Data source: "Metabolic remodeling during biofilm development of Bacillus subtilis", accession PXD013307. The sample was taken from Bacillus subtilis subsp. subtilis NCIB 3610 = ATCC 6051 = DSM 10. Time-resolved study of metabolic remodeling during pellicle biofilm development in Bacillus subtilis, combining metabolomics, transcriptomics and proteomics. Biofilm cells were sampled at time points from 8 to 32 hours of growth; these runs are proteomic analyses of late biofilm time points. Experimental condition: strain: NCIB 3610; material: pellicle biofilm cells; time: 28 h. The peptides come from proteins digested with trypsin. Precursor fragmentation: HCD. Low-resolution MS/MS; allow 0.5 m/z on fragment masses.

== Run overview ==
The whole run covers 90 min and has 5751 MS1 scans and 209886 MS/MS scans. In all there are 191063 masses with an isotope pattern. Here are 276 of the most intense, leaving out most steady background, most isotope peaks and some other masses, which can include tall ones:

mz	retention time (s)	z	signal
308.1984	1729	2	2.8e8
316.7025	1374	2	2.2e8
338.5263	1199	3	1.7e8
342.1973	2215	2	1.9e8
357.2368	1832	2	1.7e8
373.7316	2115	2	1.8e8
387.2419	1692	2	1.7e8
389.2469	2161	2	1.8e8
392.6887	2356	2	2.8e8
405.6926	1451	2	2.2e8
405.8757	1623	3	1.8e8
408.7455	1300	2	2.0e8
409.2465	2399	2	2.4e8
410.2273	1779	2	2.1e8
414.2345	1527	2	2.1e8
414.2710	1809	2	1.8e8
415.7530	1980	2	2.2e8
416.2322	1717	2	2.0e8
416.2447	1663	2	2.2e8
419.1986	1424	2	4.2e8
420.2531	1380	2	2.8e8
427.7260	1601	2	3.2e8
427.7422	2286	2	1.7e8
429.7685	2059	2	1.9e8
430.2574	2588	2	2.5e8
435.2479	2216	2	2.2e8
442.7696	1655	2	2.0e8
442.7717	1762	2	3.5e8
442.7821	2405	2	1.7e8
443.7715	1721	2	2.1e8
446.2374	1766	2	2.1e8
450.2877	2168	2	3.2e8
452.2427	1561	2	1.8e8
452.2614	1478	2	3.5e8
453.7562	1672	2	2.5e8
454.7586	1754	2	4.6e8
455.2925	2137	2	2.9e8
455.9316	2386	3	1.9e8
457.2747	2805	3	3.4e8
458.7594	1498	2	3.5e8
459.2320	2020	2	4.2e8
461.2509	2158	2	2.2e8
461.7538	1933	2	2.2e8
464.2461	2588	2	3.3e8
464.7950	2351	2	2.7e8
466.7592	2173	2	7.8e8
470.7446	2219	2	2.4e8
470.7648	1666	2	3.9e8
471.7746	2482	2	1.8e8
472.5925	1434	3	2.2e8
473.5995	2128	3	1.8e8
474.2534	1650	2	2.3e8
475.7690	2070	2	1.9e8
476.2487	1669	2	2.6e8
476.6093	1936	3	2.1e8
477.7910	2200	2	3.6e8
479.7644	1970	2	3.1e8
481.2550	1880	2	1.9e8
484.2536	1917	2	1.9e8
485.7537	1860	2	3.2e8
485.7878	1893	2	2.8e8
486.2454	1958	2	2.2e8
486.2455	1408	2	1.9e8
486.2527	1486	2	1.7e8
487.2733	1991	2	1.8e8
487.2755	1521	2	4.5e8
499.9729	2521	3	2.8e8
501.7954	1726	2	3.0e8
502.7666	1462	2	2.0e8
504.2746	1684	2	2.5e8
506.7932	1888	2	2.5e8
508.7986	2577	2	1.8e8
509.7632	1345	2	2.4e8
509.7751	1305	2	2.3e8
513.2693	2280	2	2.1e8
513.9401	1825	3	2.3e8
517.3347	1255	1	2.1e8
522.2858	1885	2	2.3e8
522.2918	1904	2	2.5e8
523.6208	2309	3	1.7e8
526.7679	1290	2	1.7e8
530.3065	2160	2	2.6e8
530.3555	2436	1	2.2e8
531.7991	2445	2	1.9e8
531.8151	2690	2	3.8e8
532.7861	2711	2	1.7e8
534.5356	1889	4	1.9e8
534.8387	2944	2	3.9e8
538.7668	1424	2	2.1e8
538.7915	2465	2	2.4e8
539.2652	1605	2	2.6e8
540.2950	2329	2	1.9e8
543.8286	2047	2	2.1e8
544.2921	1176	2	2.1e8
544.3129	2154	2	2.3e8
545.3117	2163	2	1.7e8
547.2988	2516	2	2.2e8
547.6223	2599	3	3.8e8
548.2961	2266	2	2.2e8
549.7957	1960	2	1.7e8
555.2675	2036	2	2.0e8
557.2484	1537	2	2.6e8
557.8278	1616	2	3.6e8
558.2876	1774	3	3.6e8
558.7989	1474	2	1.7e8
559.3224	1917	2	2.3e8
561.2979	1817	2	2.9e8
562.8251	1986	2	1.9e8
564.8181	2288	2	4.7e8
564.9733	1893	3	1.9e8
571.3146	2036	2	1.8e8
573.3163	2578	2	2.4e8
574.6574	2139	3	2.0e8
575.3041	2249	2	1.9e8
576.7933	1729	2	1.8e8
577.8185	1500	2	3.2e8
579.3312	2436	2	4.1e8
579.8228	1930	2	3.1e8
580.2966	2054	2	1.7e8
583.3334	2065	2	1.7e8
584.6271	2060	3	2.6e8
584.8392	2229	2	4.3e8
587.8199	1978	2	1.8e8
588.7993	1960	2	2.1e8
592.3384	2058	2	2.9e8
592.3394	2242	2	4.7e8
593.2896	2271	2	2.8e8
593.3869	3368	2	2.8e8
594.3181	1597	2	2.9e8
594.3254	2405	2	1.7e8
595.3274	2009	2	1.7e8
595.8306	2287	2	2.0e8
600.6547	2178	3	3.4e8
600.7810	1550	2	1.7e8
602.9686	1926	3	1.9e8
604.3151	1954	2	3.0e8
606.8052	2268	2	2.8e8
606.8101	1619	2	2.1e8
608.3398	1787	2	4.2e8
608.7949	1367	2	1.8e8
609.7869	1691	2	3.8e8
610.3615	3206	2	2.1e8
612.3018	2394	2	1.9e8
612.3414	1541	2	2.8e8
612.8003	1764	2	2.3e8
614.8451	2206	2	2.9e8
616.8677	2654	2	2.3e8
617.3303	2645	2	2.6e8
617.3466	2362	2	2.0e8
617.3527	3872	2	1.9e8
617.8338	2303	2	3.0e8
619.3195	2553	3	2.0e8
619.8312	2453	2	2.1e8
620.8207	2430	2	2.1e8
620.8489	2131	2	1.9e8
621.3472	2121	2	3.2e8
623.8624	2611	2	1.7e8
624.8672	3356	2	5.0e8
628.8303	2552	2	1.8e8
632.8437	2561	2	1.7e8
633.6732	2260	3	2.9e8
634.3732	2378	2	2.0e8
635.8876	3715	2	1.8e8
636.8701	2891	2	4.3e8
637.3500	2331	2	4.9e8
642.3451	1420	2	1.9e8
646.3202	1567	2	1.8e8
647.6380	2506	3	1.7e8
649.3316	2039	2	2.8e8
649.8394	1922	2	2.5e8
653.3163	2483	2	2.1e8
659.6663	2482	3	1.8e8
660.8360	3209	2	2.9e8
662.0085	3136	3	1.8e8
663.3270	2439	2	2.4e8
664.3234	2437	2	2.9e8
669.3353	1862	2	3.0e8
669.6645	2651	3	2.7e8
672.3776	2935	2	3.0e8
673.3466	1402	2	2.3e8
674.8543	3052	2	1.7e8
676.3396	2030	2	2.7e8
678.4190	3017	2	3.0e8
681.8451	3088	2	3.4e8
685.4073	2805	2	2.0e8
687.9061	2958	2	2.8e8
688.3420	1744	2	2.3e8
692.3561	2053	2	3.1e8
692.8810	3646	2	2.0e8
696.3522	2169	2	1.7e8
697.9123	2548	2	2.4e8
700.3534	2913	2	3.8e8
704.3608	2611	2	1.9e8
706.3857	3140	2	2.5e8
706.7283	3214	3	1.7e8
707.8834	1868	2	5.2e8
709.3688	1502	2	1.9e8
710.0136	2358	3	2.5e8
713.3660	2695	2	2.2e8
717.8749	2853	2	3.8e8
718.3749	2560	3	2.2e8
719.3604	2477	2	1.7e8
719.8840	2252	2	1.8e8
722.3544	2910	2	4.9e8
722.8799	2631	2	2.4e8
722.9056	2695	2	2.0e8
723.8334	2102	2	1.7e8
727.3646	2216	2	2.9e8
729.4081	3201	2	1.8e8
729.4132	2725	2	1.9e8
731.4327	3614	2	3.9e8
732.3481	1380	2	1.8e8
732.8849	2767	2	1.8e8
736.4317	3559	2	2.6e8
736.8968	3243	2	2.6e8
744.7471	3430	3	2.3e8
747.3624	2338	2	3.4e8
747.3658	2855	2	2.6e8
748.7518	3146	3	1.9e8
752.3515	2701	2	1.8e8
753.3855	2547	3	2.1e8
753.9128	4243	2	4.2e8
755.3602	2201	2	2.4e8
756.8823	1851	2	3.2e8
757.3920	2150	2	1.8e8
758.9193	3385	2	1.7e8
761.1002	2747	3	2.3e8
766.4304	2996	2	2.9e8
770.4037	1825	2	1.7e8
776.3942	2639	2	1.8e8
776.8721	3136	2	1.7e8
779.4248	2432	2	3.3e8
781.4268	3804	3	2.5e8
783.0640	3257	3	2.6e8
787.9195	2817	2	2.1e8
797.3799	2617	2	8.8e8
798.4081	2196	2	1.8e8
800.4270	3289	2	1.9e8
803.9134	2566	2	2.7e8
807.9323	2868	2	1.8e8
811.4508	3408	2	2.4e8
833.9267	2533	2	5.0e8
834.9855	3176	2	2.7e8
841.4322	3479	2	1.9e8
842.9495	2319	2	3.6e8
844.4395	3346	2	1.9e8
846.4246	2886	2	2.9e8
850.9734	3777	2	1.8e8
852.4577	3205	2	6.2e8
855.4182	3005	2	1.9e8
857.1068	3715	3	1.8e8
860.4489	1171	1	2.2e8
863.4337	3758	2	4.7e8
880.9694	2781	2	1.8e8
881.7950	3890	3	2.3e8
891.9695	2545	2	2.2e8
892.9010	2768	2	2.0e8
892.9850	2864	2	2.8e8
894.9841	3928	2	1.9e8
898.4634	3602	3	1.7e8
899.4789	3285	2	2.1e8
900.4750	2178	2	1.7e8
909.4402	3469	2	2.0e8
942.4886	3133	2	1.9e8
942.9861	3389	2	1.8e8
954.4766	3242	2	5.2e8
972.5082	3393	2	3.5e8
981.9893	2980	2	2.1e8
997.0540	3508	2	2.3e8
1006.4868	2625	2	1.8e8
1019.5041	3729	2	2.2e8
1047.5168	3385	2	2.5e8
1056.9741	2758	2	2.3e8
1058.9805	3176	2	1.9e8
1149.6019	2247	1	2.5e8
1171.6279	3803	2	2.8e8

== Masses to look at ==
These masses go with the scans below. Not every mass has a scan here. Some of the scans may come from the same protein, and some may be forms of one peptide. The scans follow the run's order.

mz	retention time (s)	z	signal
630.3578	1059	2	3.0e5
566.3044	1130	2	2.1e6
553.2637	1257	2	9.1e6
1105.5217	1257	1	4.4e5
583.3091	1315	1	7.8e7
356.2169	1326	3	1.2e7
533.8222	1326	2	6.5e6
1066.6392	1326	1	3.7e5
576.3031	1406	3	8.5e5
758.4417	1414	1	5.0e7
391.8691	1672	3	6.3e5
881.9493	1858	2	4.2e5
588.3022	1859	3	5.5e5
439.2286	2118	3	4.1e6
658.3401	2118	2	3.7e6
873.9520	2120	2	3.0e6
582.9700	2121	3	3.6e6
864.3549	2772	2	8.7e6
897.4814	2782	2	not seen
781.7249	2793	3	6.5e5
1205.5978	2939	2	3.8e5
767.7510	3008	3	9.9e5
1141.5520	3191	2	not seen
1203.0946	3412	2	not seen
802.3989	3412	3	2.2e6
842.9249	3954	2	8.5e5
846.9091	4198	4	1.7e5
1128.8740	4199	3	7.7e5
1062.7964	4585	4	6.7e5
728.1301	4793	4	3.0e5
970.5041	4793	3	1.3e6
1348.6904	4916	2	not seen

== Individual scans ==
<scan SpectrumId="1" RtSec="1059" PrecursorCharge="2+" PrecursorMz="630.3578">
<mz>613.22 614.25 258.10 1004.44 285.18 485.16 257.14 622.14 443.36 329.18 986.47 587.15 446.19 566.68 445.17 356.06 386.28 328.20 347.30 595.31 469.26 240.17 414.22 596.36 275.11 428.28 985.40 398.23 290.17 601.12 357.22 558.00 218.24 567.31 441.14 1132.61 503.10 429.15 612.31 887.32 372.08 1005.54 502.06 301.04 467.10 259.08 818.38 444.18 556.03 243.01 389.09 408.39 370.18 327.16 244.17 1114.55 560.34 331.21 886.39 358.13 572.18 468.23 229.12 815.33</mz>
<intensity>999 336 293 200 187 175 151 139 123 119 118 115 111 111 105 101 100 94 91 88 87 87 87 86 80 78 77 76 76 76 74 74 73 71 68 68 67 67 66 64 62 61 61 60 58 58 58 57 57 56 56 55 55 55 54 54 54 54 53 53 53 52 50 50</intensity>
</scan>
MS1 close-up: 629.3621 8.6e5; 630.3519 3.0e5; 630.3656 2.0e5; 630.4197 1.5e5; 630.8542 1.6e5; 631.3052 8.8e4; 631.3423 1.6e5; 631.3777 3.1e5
Best match: KKADSVADAVQK
Confidence in the match: 0.90
Assigned peaks:
258.10 y2-NH3
257.14 b2
622.14 parent-NH3²⁺
986.47 y10-NH3
445.17 y4
328.20 b3
240.17 b2-NH3
275.11 y2
428.28 y4-NH3
612.31 b6-NH3
1114.55 y11-NH3
560.34 y5
886.39 b9
229.12 a2
815.33 b8

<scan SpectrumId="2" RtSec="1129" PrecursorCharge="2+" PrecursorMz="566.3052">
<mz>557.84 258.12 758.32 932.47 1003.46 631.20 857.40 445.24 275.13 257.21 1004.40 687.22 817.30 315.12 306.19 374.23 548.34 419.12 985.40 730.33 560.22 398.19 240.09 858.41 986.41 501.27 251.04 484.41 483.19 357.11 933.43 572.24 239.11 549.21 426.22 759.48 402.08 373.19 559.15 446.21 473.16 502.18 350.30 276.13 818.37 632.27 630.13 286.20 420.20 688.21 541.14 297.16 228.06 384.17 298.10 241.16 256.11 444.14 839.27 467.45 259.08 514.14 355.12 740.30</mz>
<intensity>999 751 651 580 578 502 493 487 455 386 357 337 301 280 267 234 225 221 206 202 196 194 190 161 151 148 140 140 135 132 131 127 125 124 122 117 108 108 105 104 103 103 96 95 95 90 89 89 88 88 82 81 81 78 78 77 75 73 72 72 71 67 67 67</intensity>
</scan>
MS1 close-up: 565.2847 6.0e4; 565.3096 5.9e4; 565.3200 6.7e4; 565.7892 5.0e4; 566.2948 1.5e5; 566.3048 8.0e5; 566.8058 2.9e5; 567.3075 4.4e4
Against scan 1, the neutral mass is about 128.11 Da lighter. Recurring here: scan 1's y2, y4 and y5. Moved by the same mass: that scan's b8 to 687.22 (b7 here), b9 to 758.32 (b8 here).
Best match: KADSVADAVQK
Confidence in the match: 0.99
Assigned peaks:
258.12 y2-NH3
758.32 b8
932.47 y9
1003.46 y10
631.20 y6
857.40 b9
445.24 y4
275.13 y2
257.21 y2-H2O
1004.40 y10 isotope
687.22 b7
817.30 y8
315.12 b3
374.23 y3
985.40 b10
730.33 y7
560.22 y5
858.41 b9 isotope
501.27 b5
483.19 b5-H2O
933.43 y9 isotope
572.24 b6
759.48 b8 isotope
402.08 b4
446.21 y4 isotope
818.37 y8 isotope
632.27 y6 isotope
688.21 b7 isotope
297.16 b3-H2O
384.17 b4-H2O
839.27 b9-H2O
740.30 b8-H2O

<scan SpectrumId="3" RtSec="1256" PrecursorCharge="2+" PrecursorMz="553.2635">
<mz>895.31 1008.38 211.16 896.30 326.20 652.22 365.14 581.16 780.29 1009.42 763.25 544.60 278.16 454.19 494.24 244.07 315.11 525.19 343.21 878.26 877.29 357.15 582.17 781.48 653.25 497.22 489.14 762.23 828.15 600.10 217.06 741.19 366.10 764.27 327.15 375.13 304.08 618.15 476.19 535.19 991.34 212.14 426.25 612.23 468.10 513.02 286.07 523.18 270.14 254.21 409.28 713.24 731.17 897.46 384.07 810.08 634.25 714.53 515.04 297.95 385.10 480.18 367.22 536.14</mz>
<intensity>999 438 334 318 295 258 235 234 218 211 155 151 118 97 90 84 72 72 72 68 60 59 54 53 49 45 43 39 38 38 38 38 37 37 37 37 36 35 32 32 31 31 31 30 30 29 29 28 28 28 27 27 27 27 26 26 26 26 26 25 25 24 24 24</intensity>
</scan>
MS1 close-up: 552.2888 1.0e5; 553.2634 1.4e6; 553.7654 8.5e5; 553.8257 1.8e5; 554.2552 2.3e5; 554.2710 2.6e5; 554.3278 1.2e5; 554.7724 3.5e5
Best match: PLDQASESMK
Confidence in the match: 0.99
Assigned peaks:
895.31 y8
1008.38 y9
211.16 b2
896.30 y8 isotope
326.20 b3
652.22 y6
365.14 y3
581.16 y5
780.29 y7
1009.42 y9 isotope
763.25 y7-NH3
278.16 y2
454.19 b4
494.24 y4
525.19 b5
878.26 y8-NH3
877.29 y8-H2O
582.17 y5 isotope
781.48 y7 isotope
653.25 y6 isotope
497.22 a5
762.23 y7-H2O
741.19 b7
366.10 y3 isotope
764.27 y7-NH3 isotope
476.19 y4-H2O
991.34 y9-NH3
426.25 a4
612.23 b6
634.25 y6-H2O

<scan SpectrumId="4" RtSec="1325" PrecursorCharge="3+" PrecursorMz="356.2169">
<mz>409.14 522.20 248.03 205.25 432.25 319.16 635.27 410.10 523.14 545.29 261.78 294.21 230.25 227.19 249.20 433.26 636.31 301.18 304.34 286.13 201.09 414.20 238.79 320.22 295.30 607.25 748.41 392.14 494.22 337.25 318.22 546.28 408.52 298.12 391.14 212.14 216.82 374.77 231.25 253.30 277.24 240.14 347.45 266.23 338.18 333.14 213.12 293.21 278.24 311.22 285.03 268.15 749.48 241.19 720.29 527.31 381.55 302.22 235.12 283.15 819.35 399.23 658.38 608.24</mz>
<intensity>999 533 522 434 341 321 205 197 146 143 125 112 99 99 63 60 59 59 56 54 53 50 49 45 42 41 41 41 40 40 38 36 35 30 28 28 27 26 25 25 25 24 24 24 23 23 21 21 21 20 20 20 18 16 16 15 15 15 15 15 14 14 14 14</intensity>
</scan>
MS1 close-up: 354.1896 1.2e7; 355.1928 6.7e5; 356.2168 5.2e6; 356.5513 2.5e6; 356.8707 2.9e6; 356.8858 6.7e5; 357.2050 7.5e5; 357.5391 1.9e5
Best match: RHDIILATK
Confidence in the match: 0.99
Assigned peaks:
409.14 b3
522.20 b4
248.03 y2
205.25 b3²⁺
432.25 y4
319.16 y3
635.27 b5
523.14 b4 isotope
545.29 y5
261.78 b4²⁺
294.21 b2
433.26 y4 isotope
636.31 b5 isotope
301.18 y3-H2O
748.41 b6
392.14 b3-NH3
318.22 b5²⁺
546.28 y5 isotope
391.14 b3-H2O
374.77 b6²⁺
749.48 b6 isotope
658.38 y6

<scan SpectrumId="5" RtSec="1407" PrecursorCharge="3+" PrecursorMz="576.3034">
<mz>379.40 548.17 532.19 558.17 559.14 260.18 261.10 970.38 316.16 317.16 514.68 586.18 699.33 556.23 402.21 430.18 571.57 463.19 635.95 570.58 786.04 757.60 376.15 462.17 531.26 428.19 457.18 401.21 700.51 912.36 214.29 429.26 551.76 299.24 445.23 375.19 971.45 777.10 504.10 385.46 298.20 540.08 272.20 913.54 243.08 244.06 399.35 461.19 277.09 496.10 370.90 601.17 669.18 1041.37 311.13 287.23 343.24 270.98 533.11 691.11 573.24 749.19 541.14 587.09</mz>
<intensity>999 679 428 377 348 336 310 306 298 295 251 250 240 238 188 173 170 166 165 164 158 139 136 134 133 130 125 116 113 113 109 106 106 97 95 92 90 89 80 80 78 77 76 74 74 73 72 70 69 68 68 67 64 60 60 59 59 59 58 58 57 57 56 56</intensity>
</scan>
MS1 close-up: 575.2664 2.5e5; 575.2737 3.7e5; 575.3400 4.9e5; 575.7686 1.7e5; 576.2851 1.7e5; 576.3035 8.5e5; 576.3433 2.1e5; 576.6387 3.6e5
Best match: GRNEEIVGDAIQNRR
Confidence in the match: 0.99
Assigned peaks:
379.40 y6²⁺
970.38 b9
514.68 y9²⁺
586.18 b5
699.33 b6
556.23 y4-NH3
571.57 y10²⁺
635.95 y11²⁺
570.58 parent-H2O³⁺
757.60 y13²⁺ or y6
457.18 b4
445.23 y3
971.45 b9 isotope
777.10 b14²⁺
1041.37 b10
311.13 b3-NH3
287.23 y4²⁺
573.24 y4
587.09 b5 isotope

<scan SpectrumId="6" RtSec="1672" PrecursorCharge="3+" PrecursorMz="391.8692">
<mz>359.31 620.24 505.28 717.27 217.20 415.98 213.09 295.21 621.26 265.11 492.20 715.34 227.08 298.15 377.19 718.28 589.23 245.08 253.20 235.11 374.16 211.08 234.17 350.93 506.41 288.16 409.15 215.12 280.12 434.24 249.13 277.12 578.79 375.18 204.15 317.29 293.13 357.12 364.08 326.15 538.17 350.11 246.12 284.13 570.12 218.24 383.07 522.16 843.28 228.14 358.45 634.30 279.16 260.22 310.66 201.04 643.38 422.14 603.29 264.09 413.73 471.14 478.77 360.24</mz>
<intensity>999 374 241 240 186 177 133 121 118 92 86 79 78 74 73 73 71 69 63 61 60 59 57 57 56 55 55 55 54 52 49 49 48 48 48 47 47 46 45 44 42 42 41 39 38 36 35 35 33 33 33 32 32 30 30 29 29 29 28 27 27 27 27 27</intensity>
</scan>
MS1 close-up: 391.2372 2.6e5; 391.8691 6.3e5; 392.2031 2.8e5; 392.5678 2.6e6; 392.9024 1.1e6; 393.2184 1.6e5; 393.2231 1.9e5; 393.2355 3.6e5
Best match: EDVLPDAMRK
Confidence in the match: 0.99
Assigned peaks:
359.31 y6²⁺
620.24 y5
505.28 y4
717.27 y6
415.98 y7²⁺
621.26 y5 isotope
718.28 y6 isotope
245.08 b2
506.41 y4 isotope
434.24 y3

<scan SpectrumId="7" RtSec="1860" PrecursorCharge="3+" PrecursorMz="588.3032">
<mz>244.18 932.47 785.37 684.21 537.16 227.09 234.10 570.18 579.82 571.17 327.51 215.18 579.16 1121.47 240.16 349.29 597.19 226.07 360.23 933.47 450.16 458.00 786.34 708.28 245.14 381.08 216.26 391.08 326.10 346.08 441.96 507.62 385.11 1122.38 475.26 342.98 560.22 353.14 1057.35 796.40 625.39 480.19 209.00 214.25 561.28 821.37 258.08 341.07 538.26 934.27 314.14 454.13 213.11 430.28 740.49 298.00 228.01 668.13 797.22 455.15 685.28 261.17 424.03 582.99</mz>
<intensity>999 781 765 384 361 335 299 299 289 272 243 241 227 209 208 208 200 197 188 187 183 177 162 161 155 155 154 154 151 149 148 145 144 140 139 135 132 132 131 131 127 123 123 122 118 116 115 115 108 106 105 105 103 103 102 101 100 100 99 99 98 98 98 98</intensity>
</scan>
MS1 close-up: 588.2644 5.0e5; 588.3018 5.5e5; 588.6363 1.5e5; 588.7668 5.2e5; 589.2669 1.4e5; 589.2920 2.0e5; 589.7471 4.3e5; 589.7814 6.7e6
Best match: GLLTEKPLDQASESM(+15.99)K
Confidence in the match: 0.90
Assigned peaks:
1121.47 y10
597.19 y5
381.08 y3
385.11 b4
1122.38 y10 isotope
796.40 y7
625.39 y11²⁺ or b6-NH3
740.49 y13²⁺
668.13 y6

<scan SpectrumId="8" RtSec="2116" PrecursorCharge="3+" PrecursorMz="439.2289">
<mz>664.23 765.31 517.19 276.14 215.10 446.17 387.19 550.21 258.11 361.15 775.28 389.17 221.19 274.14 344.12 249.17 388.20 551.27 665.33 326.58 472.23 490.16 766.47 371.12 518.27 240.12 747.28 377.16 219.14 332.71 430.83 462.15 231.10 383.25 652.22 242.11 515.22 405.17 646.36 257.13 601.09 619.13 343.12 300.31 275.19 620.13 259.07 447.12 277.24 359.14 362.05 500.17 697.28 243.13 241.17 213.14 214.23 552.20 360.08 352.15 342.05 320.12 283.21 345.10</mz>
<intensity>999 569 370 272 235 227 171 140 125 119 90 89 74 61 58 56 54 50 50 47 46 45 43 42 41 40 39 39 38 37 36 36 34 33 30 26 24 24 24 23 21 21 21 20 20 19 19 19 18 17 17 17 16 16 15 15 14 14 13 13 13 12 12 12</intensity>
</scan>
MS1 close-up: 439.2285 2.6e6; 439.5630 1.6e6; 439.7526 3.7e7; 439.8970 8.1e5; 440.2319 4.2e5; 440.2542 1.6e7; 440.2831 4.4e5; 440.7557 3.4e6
Best match: MKEETFYLVR
Confidence in the match: 0.99
Assigned peaks:
276.14 y4²⁺
387.19 y3
550.21 y4
361.15 a3
389.17 b3
274.14 y2
388.20 y3 isotope
551.27 y4 isotope
371.12 b3-H2O
242.11 b2-H2O
619.13 b5

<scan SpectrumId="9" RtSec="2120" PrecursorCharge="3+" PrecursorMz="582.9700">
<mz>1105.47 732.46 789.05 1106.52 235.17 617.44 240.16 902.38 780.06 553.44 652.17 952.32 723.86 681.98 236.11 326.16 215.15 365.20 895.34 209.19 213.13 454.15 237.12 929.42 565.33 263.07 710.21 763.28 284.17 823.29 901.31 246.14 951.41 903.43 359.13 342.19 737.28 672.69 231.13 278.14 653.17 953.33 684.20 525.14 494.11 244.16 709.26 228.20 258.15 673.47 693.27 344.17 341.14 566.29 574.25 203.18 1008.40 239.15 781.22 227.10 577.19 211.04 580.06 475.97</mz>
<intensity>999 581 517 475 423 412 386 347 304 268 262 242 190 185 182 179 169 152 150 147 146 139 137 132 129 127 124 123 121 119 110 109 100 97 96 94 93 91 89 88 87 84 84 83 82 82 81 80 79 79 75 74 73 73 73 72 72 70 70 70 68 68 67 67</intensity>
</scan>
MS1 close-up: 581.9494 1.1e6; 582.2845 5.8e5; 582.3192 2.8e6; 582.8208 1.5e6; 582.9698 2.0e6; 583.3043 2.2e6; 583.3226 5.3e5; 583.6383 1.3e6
Relative to scan 7, the neutral mass is about 16.00 Da lighter. Moved by the same mass, divided by the ion's charge: scan 7's y3 to 365.20, y6 to 652.17, y10 to 1105.47, y13²⁺ to 732.46.
Best match: GLLTEKPLDQASESMK
Confidence in the match: 0.98
Assigned peaks:
1105.47 y10
732.46 y13²⁺
789.05 y14²⁺
1106.52 y10 isotope
617.44 y11²⁺
780.06 y7 or y14-H2O²⁺
553.44 y10²⁺
652.17 y6
681.98 y12²⁺
365.20 y3
895.34 y8
763.28 y7-NH3
284.17 b3
278.14 y2
653.17 y6 isotope
494.11 y4
1008.40 y9
577.19 parent-H2O³⁺

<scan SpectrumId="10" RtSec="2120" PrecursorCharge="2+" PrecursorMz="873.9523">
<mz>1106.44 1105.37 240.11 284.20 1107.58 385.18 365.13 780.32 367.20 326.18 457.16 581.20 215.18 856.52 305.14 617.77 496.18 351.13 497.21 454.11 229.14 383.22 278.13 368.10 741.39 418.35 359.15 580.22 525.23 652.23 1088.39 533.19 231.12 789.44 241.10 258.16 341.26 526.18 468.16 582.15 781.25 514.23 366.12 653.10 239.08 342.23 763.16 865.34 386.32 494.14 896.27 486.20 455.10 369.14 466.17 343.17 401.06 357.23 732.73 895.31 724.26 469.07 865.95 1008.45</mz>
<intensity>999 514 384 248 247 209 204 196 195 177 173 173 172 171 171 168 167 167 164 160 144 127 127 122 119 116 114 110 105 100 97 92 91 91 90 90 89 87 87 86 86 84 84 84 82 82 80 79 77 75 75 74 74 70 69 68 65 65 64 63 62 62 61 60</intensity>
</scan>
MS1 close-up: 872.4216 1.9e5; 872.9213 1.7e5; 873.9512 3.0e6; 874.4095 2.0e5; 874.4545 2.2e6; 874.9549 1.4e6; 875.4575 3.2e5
The same neutral mass as scan 9, at another charge and at about the same time. Shared peaks include scan 9's b3, y2, y3, y4, y6, y8, y9 and y10.
Best match: GLLTEKPLDQASESMK
Confidence in the match: 0.99
Assigned peaks:
1105.37 y10
284.20 b3
385.18 b4
365.13 y3
780.32 y7
367.20 b4-H2O
581.20 y5
496.18 b5-H2O
278.13 y2
652.23 y6
582.15 y5 isotope
781.25 y7 isotope
514.23 b5
386.32 b4 isotope
494.14 y4
486.20 a5
357.23 a4
895.31 y8
1008.45 y9

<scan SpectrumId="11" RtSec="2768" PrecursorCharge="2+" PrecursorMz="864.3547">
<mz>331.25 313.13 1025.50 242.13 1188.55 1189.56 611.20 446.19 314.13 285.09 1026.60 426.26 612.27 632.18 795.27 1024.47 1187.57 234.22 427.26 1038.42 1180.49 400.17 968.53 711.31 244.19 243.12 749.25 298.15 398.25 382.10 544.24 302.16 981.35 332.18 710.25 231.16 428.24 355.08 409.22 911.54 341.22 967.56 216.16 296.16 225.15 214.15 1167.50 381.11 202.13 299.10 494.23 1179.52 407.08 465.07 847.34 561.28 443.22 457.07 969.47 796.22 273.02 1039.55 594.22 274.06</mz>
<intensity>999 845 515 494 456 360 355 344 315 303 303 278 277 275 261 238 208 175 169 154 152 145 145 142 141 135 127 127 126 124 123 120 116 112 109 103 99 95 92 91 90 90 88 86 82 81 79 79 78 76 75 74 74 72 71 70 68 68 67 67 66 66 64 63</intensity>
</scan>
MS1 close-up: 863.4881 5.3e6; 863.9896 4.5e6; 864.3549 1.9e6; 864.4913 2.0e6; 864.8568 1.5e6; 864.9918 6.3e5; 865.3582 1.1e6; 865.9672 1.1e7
Best match: WDDGSEGWYWDPSK
Confidence in the match: 0.99
Assigned peaks:
331.25 y3
313.13 y3-H2O
446.19 y4
632.18 y5
795.27 y6
234.22 y2
1038.42 y8
302.16 b2
981.35 y7
216.16 y2-H2O
1167.50 y9
561.28 b5
457.07 b4-NH3
796.22 y6 isotope
1039.55 y8 isotope

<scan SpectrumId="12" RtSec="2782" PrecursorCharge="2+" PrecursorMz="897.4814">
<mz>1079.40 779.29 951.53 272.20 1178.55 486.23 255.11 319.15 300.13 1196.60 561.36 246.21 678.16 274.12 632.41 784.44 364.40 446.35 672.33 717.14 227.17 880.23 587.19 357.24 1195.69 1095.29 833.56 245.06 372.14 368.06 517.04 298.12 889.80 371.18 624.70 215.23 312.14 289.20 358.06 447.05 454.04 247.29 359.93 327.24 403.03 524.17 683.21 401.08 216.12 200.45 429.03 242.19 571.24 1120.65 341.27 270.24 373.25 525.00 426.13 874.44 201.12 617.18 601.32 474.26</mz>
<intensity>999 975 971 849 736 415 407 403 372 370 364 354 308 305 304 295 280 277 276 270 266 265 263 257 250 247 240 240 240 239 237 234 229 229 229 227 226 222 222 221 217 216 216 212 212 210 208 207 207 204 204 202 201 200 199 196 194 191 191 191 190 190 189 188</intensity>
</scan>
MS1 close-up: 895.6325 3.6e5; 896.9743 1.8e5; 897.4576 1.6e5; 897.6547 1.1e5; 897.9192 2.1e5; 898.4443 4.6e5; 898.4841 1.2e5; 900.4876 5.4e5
Best match: KIEDLTGYEAIDSIVK
Confidence in the match: 0.99
Assigned peaks:
486.23 b4
561.36 y5
246.21 y2
446.35 y4
672.33 a6
1195.69 y11
833.56 y15²⁺
371.18 b3
242.19 b2
1120.65 b10
341.27 y3-H2O
874.44 y8

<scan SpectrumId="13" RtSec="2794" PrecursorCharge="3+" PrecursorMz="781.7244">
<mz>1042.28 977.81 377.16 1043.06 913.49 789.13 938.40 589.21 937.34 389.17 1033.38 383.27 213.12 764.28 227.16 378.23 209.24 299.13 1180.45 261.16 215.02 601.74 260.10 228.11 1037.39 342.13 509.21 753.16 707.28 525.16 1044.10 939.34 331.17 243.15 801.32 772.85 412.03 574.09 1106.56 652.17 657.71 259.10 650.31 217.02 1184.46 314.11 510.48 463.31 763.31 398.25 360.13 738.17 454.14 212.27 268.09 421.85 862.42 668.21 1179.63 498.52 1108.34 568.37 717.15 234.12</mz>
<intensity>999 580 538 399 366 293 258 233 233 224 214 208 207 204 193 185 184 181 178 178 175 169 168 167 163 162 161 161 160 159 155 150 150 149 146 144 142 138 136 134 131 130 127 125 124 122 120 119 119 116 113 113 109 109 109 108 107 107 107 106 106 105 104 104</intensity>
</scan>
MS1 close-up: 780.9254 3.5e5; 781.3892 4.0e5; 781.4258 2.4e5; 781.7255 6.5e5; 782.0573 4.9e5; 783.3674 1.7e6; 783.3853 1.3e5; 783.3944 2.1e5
Best match: MKEETFYLVREDVLPDAMR via the M+1 peak
Confidence in the match: 0.99
Assigned peaks:
1042.28 y17²⁺
977.81 y16²⁺
377.16 y3
789.13 y13²⁺
589.21 y5
389.17 b3
378.23 y3 isotope
601.74 y10²⁺
260.10 b2
707.28 y12²⁺
801.32 y7
1106.56 y18²⁺
360.13 y3-NH3
862.42 y14²⁺

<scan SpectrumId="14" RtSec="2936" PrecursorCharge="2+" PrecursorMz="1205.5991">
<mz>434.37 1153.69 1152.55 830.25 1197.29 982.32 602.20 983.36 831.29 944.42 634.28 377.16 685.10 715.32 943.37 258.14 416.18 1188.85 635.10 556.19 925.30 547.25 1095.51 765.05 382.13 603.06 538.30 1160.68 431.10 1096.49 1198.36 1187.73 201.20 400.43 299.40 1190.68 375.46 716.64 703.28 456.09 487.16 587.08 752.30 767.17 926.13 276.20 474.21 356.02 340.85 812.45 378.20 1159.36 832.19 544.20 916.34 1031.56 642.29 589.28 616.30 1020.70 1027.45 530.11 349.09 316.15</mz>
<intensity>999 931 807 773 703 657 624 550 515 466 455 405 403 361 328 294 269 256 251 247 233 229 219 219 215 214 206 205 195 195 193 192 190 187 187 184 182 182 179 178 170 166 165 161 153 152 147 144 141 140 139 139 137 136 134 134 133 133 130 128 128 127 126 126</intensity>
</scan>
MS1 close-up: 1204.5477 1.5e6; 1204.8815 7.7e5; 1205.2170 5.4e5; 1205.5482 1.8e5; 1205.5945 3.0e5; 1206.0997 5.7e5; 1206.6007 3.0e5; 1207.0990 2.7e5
Best match: KLGTSDLDISEVGLGC(+57.02)MSLGTEK
Confidence in the match: 0.99
Assigned peaks:
1152.55 y11
830.25 b8
982.32 y9
602.20 b6
831.29 b8 isotope
634.28 y6
377.16 y3
715.32 b7
943.37 b9
416.18 y4-H2O
635.10 y6 isotope
925.30 y8
547.25 y5
1095.51 y10
382.13 b4-H2O
603.06 b6 isotope
487.16 b5
926.13 y8 isotope
276.20 y2
378.20 y3 isotope
616.30 y6-H2O

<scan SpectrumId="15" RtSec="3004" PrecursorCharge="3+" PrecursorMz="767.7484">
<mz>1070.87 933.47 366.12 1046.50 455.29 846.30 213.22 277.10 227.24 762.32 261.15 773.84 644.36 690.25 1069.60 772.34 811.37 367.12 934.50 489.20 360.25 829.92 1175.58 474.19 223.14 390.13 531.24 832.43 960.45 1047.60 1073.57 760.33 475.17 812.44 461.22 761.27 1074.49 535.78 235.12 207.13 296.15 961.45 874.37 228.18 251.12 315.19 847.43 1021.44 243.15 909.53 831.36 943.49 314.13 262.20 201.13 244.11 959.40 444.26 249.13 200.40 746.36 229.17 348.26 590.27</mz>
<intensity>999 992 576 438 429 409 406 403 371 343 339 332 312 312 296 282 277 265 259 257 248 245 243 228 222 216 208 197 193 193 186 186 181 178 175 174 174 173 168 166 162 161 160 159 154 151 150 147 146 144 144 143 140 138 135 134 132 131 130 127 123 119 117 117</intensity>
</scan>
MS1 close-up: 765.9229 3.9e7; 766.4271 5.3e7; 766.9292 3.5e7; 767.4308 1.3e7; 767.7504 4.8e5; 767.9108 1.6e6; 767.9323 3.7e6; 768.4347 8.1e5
Best match: RPEEWLPLLEEHQISVVAR
Confidence in the match: 0.99
Assigned peaks:
366.12 b3-NH3
644.36 y6
772.34 y7
811.37 b6
829.92 b13²⁺
390.13 y10³⁺
531.24 y5
960.45 y16²⁺
1073.57 y18²⁺
812.44 b6 isotope
1021.44 b8
909.53 y8
444.26 y4
746.36 y13²⁺

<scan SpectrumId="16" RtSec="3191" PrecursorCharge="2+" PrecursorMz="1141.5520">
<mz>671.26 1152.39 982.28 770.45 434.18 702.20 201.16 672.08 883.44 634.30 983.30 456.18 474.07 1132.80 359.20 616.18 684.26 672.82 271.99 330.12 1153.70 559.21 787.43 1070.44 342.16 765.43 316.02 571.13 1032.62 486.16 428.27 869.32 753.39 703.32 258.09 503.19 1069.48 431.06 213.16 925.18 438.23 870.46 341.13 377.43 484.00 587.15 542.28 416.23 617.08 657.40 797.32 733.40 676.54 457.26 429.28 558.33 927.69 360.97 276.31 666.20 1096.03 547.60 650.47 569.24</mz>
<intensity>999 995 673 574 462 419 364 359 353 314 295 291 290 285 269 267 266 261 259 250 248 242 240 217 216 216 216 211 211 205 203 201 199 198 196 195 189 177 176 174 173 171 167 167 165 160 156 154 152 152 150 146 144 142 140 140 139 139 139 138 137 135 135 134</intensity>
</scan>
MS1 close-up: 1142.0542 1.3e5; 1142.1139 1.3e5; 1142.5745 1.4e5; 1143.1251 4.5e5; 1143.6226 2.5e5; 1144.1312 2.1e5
Against scan 14, the neutral mass is about 128.09 Da lighter. The peaks in common include scan 14's y6, y8, y9 and y11. Shifted by that mass: that scan's b5 to 359.20 (b4 here), b6 to 474.07 (b5 here), b7 to 587.15 (b6 here), b8 to 702.20 (b7 here).
Best match: LGTSDLDISEVGLGC(+57.02)MSLGTEK
Confidence in the match: 0.99
Assigned peaks:
1152.39 y11
982.28 y9
434.18 y4
702.20 b7
634.30 y6
983.30 y9 isotope
456.18 b5-H2O
474.07 b5
359.20 b4
616.18 y6-H2O
684.26 b7-H2O
271.99 b3
559.21 a6
787.43 a8
765.43 y7
703.32 b7 isotope
258.09 y2-H2O
925.18 y8
341.13 b4-H2O
587.15 b6
797.32 b8-H2O
569.24 b6-H2O

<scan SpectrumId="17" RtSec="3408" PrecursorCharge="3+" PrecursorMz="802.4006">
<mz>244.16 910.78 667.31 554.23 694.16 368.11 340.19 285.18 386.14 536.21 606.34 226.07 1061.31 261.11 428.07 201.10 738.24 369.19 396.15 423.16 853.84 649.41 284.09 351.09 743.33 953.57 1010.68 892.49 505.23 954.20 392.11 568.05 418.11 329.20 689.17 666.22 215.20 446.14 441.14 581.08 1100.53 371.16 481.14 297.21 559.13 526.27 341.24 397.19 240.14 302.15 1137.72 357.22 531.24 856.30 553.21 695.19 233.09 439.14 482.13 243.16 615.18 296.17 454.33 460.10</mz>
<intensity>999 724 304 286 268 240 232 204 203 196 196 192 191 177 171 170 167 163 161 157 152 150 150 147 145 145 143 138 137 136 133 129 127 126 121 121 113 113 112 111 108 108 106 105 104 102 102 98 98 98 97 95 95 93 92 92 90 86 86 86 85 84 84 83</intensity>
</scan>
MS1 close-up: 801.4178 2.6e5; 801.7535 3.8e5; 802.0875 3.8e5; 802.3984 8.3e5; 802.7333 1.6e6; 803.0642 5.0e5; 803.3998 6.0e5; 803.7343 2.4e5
Best match: ANVTLSISTSAMEEDIHTLMNK
Confidence in the match: 0.90
Assigned peaks:
244.16 y2-NH3 or y4-H2O²⁺
910.78 y16²⁺
368.11 b4-H2O
285.18 b3
386.14 b4
606.34 y5
1061.31 y19²⁺
261.11 y2
853.84 y15²⁺
743.33 y6
1010.68 y18²⁺
505.23 y4
954.20 y17²⁺
392.11 y3
1100.53 y9
856.30 y7

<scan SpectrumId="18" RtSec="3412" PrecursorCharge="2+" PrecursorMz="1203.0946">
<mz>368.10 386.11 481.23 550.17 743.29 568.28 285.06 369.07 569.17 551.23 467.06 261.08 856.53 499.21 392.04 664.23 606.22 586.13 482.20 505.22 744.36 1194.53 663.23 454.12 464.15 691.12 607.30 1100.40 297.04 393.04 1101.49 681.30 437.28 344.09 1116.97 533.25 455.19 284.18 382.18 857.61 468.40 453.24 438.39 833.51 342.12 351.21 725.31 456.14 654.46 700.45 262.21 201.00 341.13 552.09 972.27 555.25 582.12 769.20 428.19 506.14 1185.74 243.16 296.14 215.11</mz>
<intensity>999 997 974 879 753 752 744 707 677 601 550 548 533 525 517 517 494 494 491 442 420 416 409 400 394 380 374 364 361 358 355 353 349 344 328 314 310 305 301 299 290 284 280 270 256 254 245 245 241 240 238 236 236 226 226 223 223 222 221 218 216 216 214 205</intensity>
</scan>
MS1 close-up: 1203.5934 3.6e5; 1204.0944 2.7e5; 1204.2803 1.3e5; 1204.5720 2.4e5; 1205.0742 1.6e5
Same neutral mass as scan 17, in a different charge state and at about the same time. Shared peaks include that scan's b4, y2, y3, y4, y5, y6, y7 and y9.
Best match: ANVTLSISTSAMEEDIHTLMNK
Confidence in the match: 0.99
Assigned peaks:
368.10 b4-H2O
386.11 b4
481.23 b5-H2O
743.29 y6
285.06 b3
261.08 y2
856.53 y7
499.21 b5
392.04 y3
606.22 y5
586.13 b6
505.22 y4
744.36 y6 isotope
1100.40 y9
857.61 y7 isotope
725.31 y6-H2O
769.20 b8-NH3
243.16 y2-H2O

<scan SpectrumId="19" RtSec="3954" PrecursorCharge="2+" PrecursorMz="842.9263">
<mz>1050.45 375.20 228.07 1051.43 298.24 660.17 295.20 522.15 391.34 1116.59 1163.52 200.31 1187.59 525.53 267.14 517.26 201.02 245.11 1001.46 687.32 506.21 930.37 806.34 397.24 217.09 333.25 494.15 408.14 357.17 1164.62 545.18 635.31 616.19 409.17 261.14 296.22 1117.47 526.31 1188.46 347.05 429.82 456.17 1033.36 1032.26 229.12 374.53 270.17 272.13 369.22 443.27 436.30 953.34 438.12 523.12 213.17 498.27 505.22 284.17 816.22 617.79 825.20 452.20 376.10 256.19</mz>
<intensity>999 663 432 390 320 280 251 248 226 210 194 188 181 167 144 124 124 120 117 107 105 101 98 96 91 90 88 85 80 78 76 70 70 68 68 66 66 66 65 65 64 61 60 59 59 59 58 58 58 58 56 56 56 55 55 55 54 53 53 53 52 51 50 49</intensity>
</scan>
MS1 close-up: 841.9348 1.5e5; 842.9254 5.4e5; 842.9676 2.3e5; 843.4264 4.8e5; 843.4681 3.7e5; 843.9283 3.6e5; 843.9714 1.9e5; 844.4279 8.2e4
Best match: NIFFIPFGQDDPFK
Confidence in the match: 0.99
Assigned peaks:
1050.45 y9
375.20 b3
228.07 b2
1051.43 y9 isotope
522.15 b4
391.34 y3
1163.52 y10
506.21 y4
806.34 y7
494.15 a4
357.17 b3-H2O
1164.62 y10 isotope
635.31 b5
1033.36 y9-NH3
953.34 y8
523.12 b4 isotope
505.22 b4-NH3
376.10 b3 isotope

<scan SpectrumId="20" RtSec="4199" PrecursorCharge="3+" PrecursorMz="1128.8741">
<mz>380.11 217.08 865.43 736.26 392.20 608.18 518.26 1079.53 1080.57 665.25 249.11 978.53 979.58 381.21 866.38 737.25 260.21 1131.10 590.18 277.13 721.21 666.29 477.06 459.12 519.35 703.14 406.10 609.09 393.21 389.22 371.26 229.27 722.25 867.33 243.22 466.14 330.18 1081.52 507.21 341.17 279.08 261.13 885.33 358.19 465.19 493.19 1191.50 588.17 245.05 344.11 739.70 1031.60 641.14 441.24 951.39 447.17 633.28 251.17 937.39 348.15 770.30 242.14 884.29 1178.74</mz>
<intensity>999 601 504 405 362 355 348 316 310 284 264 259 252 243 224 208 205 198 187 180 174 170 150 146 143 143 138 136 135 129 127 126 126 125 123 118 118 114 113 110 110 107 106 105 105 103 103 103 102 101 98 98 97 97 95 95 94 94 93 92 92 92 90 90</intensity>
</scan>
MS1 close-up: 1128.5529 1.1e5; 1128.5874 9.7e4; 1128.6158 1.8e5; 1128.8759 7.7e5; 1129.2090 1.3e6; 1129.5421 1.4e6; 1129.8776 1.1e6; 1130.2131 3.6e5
Best match: TDYIDLYQLHGGTIEDNIDETIEAFEELK
Confidence in the match: 0.99
Assigned peaks:
380.11 b3
217.08 b2
865.43 y7
736.26 y6
608.18 b5
518.26 y4
1079.53 y9
665.25 y5
978.53 y8
381.21 b3 isotope
737.25 y6 isotope
260.21 y2
590.18 b5-H2O
519.35 y4 isotope
609.09 b5 isotope
389.22 y3
465.19 a4
493.19 b4
1191.50 y10-NH3
1031.60 b18²⁺
242.14 y2-H2O
884.29 b7

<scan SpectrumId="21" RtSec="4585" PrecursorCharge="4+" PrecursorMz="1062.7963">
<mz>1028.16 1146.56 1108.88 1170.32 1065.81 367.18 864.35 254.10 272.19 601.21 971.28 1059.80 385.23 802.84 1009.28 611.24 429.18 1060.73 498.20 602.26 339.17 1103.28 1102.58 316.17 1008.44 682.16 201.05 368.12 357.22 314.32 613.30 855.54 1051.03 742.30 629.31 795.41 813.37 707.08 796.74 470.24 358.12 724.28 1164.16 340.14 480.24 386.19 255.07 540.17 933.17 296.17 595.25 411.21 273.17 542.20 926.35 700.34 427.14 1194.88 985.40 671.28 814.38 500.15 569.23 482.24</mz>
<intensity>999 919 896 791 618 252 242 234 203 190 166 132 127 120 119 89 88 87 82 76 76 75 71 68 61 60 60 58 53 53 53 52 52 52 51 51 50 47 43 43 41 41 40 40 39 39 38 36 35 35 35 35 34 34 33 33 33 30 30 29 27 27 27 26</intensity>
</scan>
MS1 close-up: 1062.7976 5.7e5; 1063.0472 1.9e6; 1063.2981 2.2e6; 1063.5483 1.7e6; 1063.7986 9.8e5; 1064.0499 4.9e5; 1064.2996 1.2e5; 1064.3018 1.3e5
Best match: ALSILDEAIELGINYLDTADLYDRGRNEEIVGDAIQNR
Confidence in the match: 0.90
Assigned peaks:
1065.81 b20²⁺
367.18 b4-H2O
864.35 y15²⁺
254.10 b3-H2O
272.19 b3
601.21 y5
1059.80 y18²⁺ or y28-NH3³⁺
385.23 b4
498.20 b5
602.26 y5 isotope
368.12 b4-H2O isotope
613.30 b6
742.30 b7
795.41 b8-H2O
813.37 b8
724.28 b7-H2O
480.24 b5-H2O
386.19 b4 isotope
595.25 b6-H2O
926.35 b9
985.40 y9
814.38 b8 isotope

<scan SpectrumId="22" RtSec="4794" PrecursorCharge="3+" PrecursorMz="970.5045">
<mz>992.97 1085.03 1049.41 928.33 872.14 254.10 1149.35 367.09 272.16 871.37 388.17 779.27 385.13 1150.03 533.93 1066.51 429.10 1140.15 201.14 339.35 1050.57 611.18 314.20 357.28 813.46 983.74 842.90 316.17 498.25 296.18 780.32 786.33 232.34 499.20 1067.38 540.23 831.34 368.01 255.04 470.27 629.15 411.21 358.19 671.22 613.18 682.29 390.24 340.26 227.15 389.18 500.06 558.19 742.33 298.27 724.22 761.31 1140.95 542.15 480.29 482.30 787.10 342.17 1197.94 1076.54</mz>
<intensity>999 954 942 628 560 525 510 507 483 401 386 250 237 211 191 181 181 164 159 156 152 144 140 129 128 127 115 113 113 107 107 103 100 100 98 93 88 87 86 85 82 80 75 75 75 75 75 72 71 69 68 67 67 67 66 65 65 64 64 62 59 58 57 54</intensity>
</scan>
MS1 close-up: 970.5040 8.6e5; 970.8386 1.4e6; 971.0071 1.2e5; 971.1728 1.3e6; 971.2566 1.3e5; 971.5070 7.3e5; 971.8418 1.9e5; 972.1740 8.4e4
Against scan 21, the neutral mass is about 1338.66 Da lighter. The peaks in common include scan 21's b3, b4, b5, b7 and b8.
Best match: ALSILDEAIELGINYLDTADLYDRGR
Confidence in the match: 0.99
Assigned peaks:
992.97 y17²⁺
1085.03 y19²⁺
1049.41 y18²⁺
928.33 y16²⁺
254.10 b3-H2O
1149.35 y20²⁺
272.16 b3
871.37 y15²⁺
388.17 y3
779.27 y6
385.13 b4
533.93 y9²⁺
1066.51 y9
1140.15 y20-H2O²⁺
357.28 a4
813.46 b8
842.90 y14²⁺
498.25 b5
780.32 y6 isotope
786.33 y13²⁺
232.34 y2
1067.38 y9 isotope
470.27 a5
390.24 y6²⁺
389.18 y3 isotope
742.33 b7
724.22 b7-H2O
761.31 y6-H2O
480.29 b5-H2O

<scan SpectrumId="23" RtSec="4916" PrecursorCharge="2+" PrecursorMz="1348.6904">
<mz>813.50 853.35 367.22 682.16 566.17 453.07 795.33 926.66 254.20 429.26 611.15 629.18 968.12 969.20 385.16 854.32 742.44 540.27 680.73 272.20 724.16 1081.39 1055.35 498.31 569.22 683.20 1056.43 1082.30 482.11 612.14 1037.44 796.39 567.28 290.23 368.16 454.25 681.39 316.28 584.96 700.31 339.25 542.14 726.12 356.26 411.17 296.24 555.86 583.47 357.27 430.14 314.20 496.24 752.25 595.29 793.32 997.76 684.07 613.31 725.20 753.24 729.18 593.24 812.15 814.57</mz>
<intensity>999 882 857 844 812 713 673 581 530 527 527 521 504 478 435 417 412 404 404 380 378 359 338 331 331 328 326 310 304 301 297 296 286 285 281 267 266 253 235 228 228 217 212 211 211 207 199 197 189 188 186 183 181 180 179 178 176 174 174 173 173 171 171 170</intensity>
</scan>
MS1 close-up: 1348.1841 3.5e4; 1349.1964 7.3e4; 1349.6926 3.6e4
Compared with scan 22, the neutral mass is about 213.13 Da lighter. The peaks in common include that scan's b3, b4, b5, b7 and b8. Moved by the same mass: that scan's y6 to 566.17 (y4 here), y9 to 853.35 (y7 here).
Best match: ALSILDEAIELGINYLDTADLYDR
Confidence in the match: 0.99
Assigned peaks:
813.50 b8
853.35 y7
367.22 b4-H2O
566.17 y4
453.07 y3
795.33 b8-H2O
926.66 b9
968.12 y8
385.16 b4
854.32 y7 isotope
742.44 b7
272.20 b3
1081.39 y9
1055.35 b10
498.31 b5
1082.30 y9 isotope
1037.44 b10-H2O
796.39 b8-H2O isotope
567.28 y4 isotope
290.23 y2
368.16 b4-H2O isotope
454.25 y3 isotope
681.39 y5
752.25 y6
595.29 b6-H2O
814.57 b8 isotope

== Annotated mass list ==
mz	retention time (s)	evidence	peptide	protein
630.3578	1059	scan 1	KKADSVADAVQK	yszB
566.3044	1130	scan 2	KADSVADAVQK	yszB
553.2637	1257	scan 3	PLDQASESMK	yqkF
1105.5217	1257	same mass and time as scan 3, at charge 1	PLDQASESMK	yqkF
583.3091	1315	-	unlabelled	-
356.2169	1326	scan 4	RHDIILATK	yqkF
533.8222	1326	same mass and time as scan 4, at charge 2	RHDIILATK	yqkF
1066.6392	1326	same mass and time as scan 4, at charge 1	RHDIILATK	yqkF
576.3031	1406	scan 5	GRNEEIVGDAIQNRR	yqkF
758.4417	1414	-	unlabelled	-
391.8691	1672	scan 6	EDVLPDAMRK	yszB
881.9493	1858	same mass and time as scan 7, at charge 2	GLLTEKPLDQASESM(+15.99)K	yqkF
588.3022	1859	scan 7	GLLTEKPLDQASESM(+15.99)K	yqkF
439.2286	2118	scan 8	MKEETFYLVR	yszB
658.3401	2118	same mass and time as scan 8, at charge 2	MKEETFYLVR	yszB
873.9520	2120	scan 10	GLLTEKPLDQASESMK	yqkF
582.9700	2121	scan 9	GLLTEKPLDQASESMK	yqkF
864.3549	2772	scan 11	WDDGSEGWYWDPSK	yqkF
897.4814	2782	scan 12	KIEDLTGYEAIDSIVK	dpaB
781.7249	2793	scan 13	MKEETFYLVREDVLPDAMR via the M+1 peak	yszB
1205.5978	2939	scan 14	KLGTSDLDISEVGLGC(+57.02)MSLGTEK	yqkF
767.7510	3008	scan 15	RPEEWLPLLEEHQISVVAR	yqkF
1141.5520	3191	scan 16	LGTSDLDISEVGLGC(+57.02)MSLGTEK	yqkF
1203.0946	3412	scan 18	ANVTLSISTSAMEEDIHTLMNK	yszB
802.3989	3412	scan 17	ANVTLSISTSAMEEDIHTLMNK	yszB
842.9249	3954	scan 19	NIFFIPFGQDDPFK	dpaB
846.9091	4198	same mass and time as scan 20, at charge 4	TDYIDLYQLHGGTIEDNIDETIEAFEELK	yqkF
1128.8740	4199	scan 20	TDYIDLYQLHGGTIEDNIDETIEAFEELK	yqkF
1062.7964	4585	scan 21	ALSILDEAIELGINYLDTADLYDRGRNEEIVGDAIQNR	yqkF
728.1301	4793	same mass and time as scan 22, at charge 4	ALSILDEAIELGINYLDTADLYDRGR	yqkF
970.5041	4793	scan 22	ALSILDEAIELGINYLDTADLYDRGR	yqkF
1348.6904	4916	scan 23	ALSILDEAIELGINYLDTADLYDR	yqkF

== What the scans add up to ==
- Scans 1, 2, 6, 8, 13, 17 and 18: 6 peptides of UPF0735 ACT domain-containing protein YszB (yszB, P21204). These scans cover residues 1-20, 31-42 and 109-130 of its 147 residues.
- Scans 3, 4, 5, 7, 9, 10, 11, 14, 15, 16, 20, 21, 22 and 23: 12 peptides of Uncharacterized oxidoreductase YqkF (yqkF, P54569). These scans cover residues 5-27, 30-76, 81-94, 110-138, 178-196 and 202-217 of its 306 residues.
- Scans 12 and 19: 2 peptides of Dipicolinate synthase subunit B (dpaB, Q04810). These scans cover residues 61-76 and 150-163 of its 200 residues.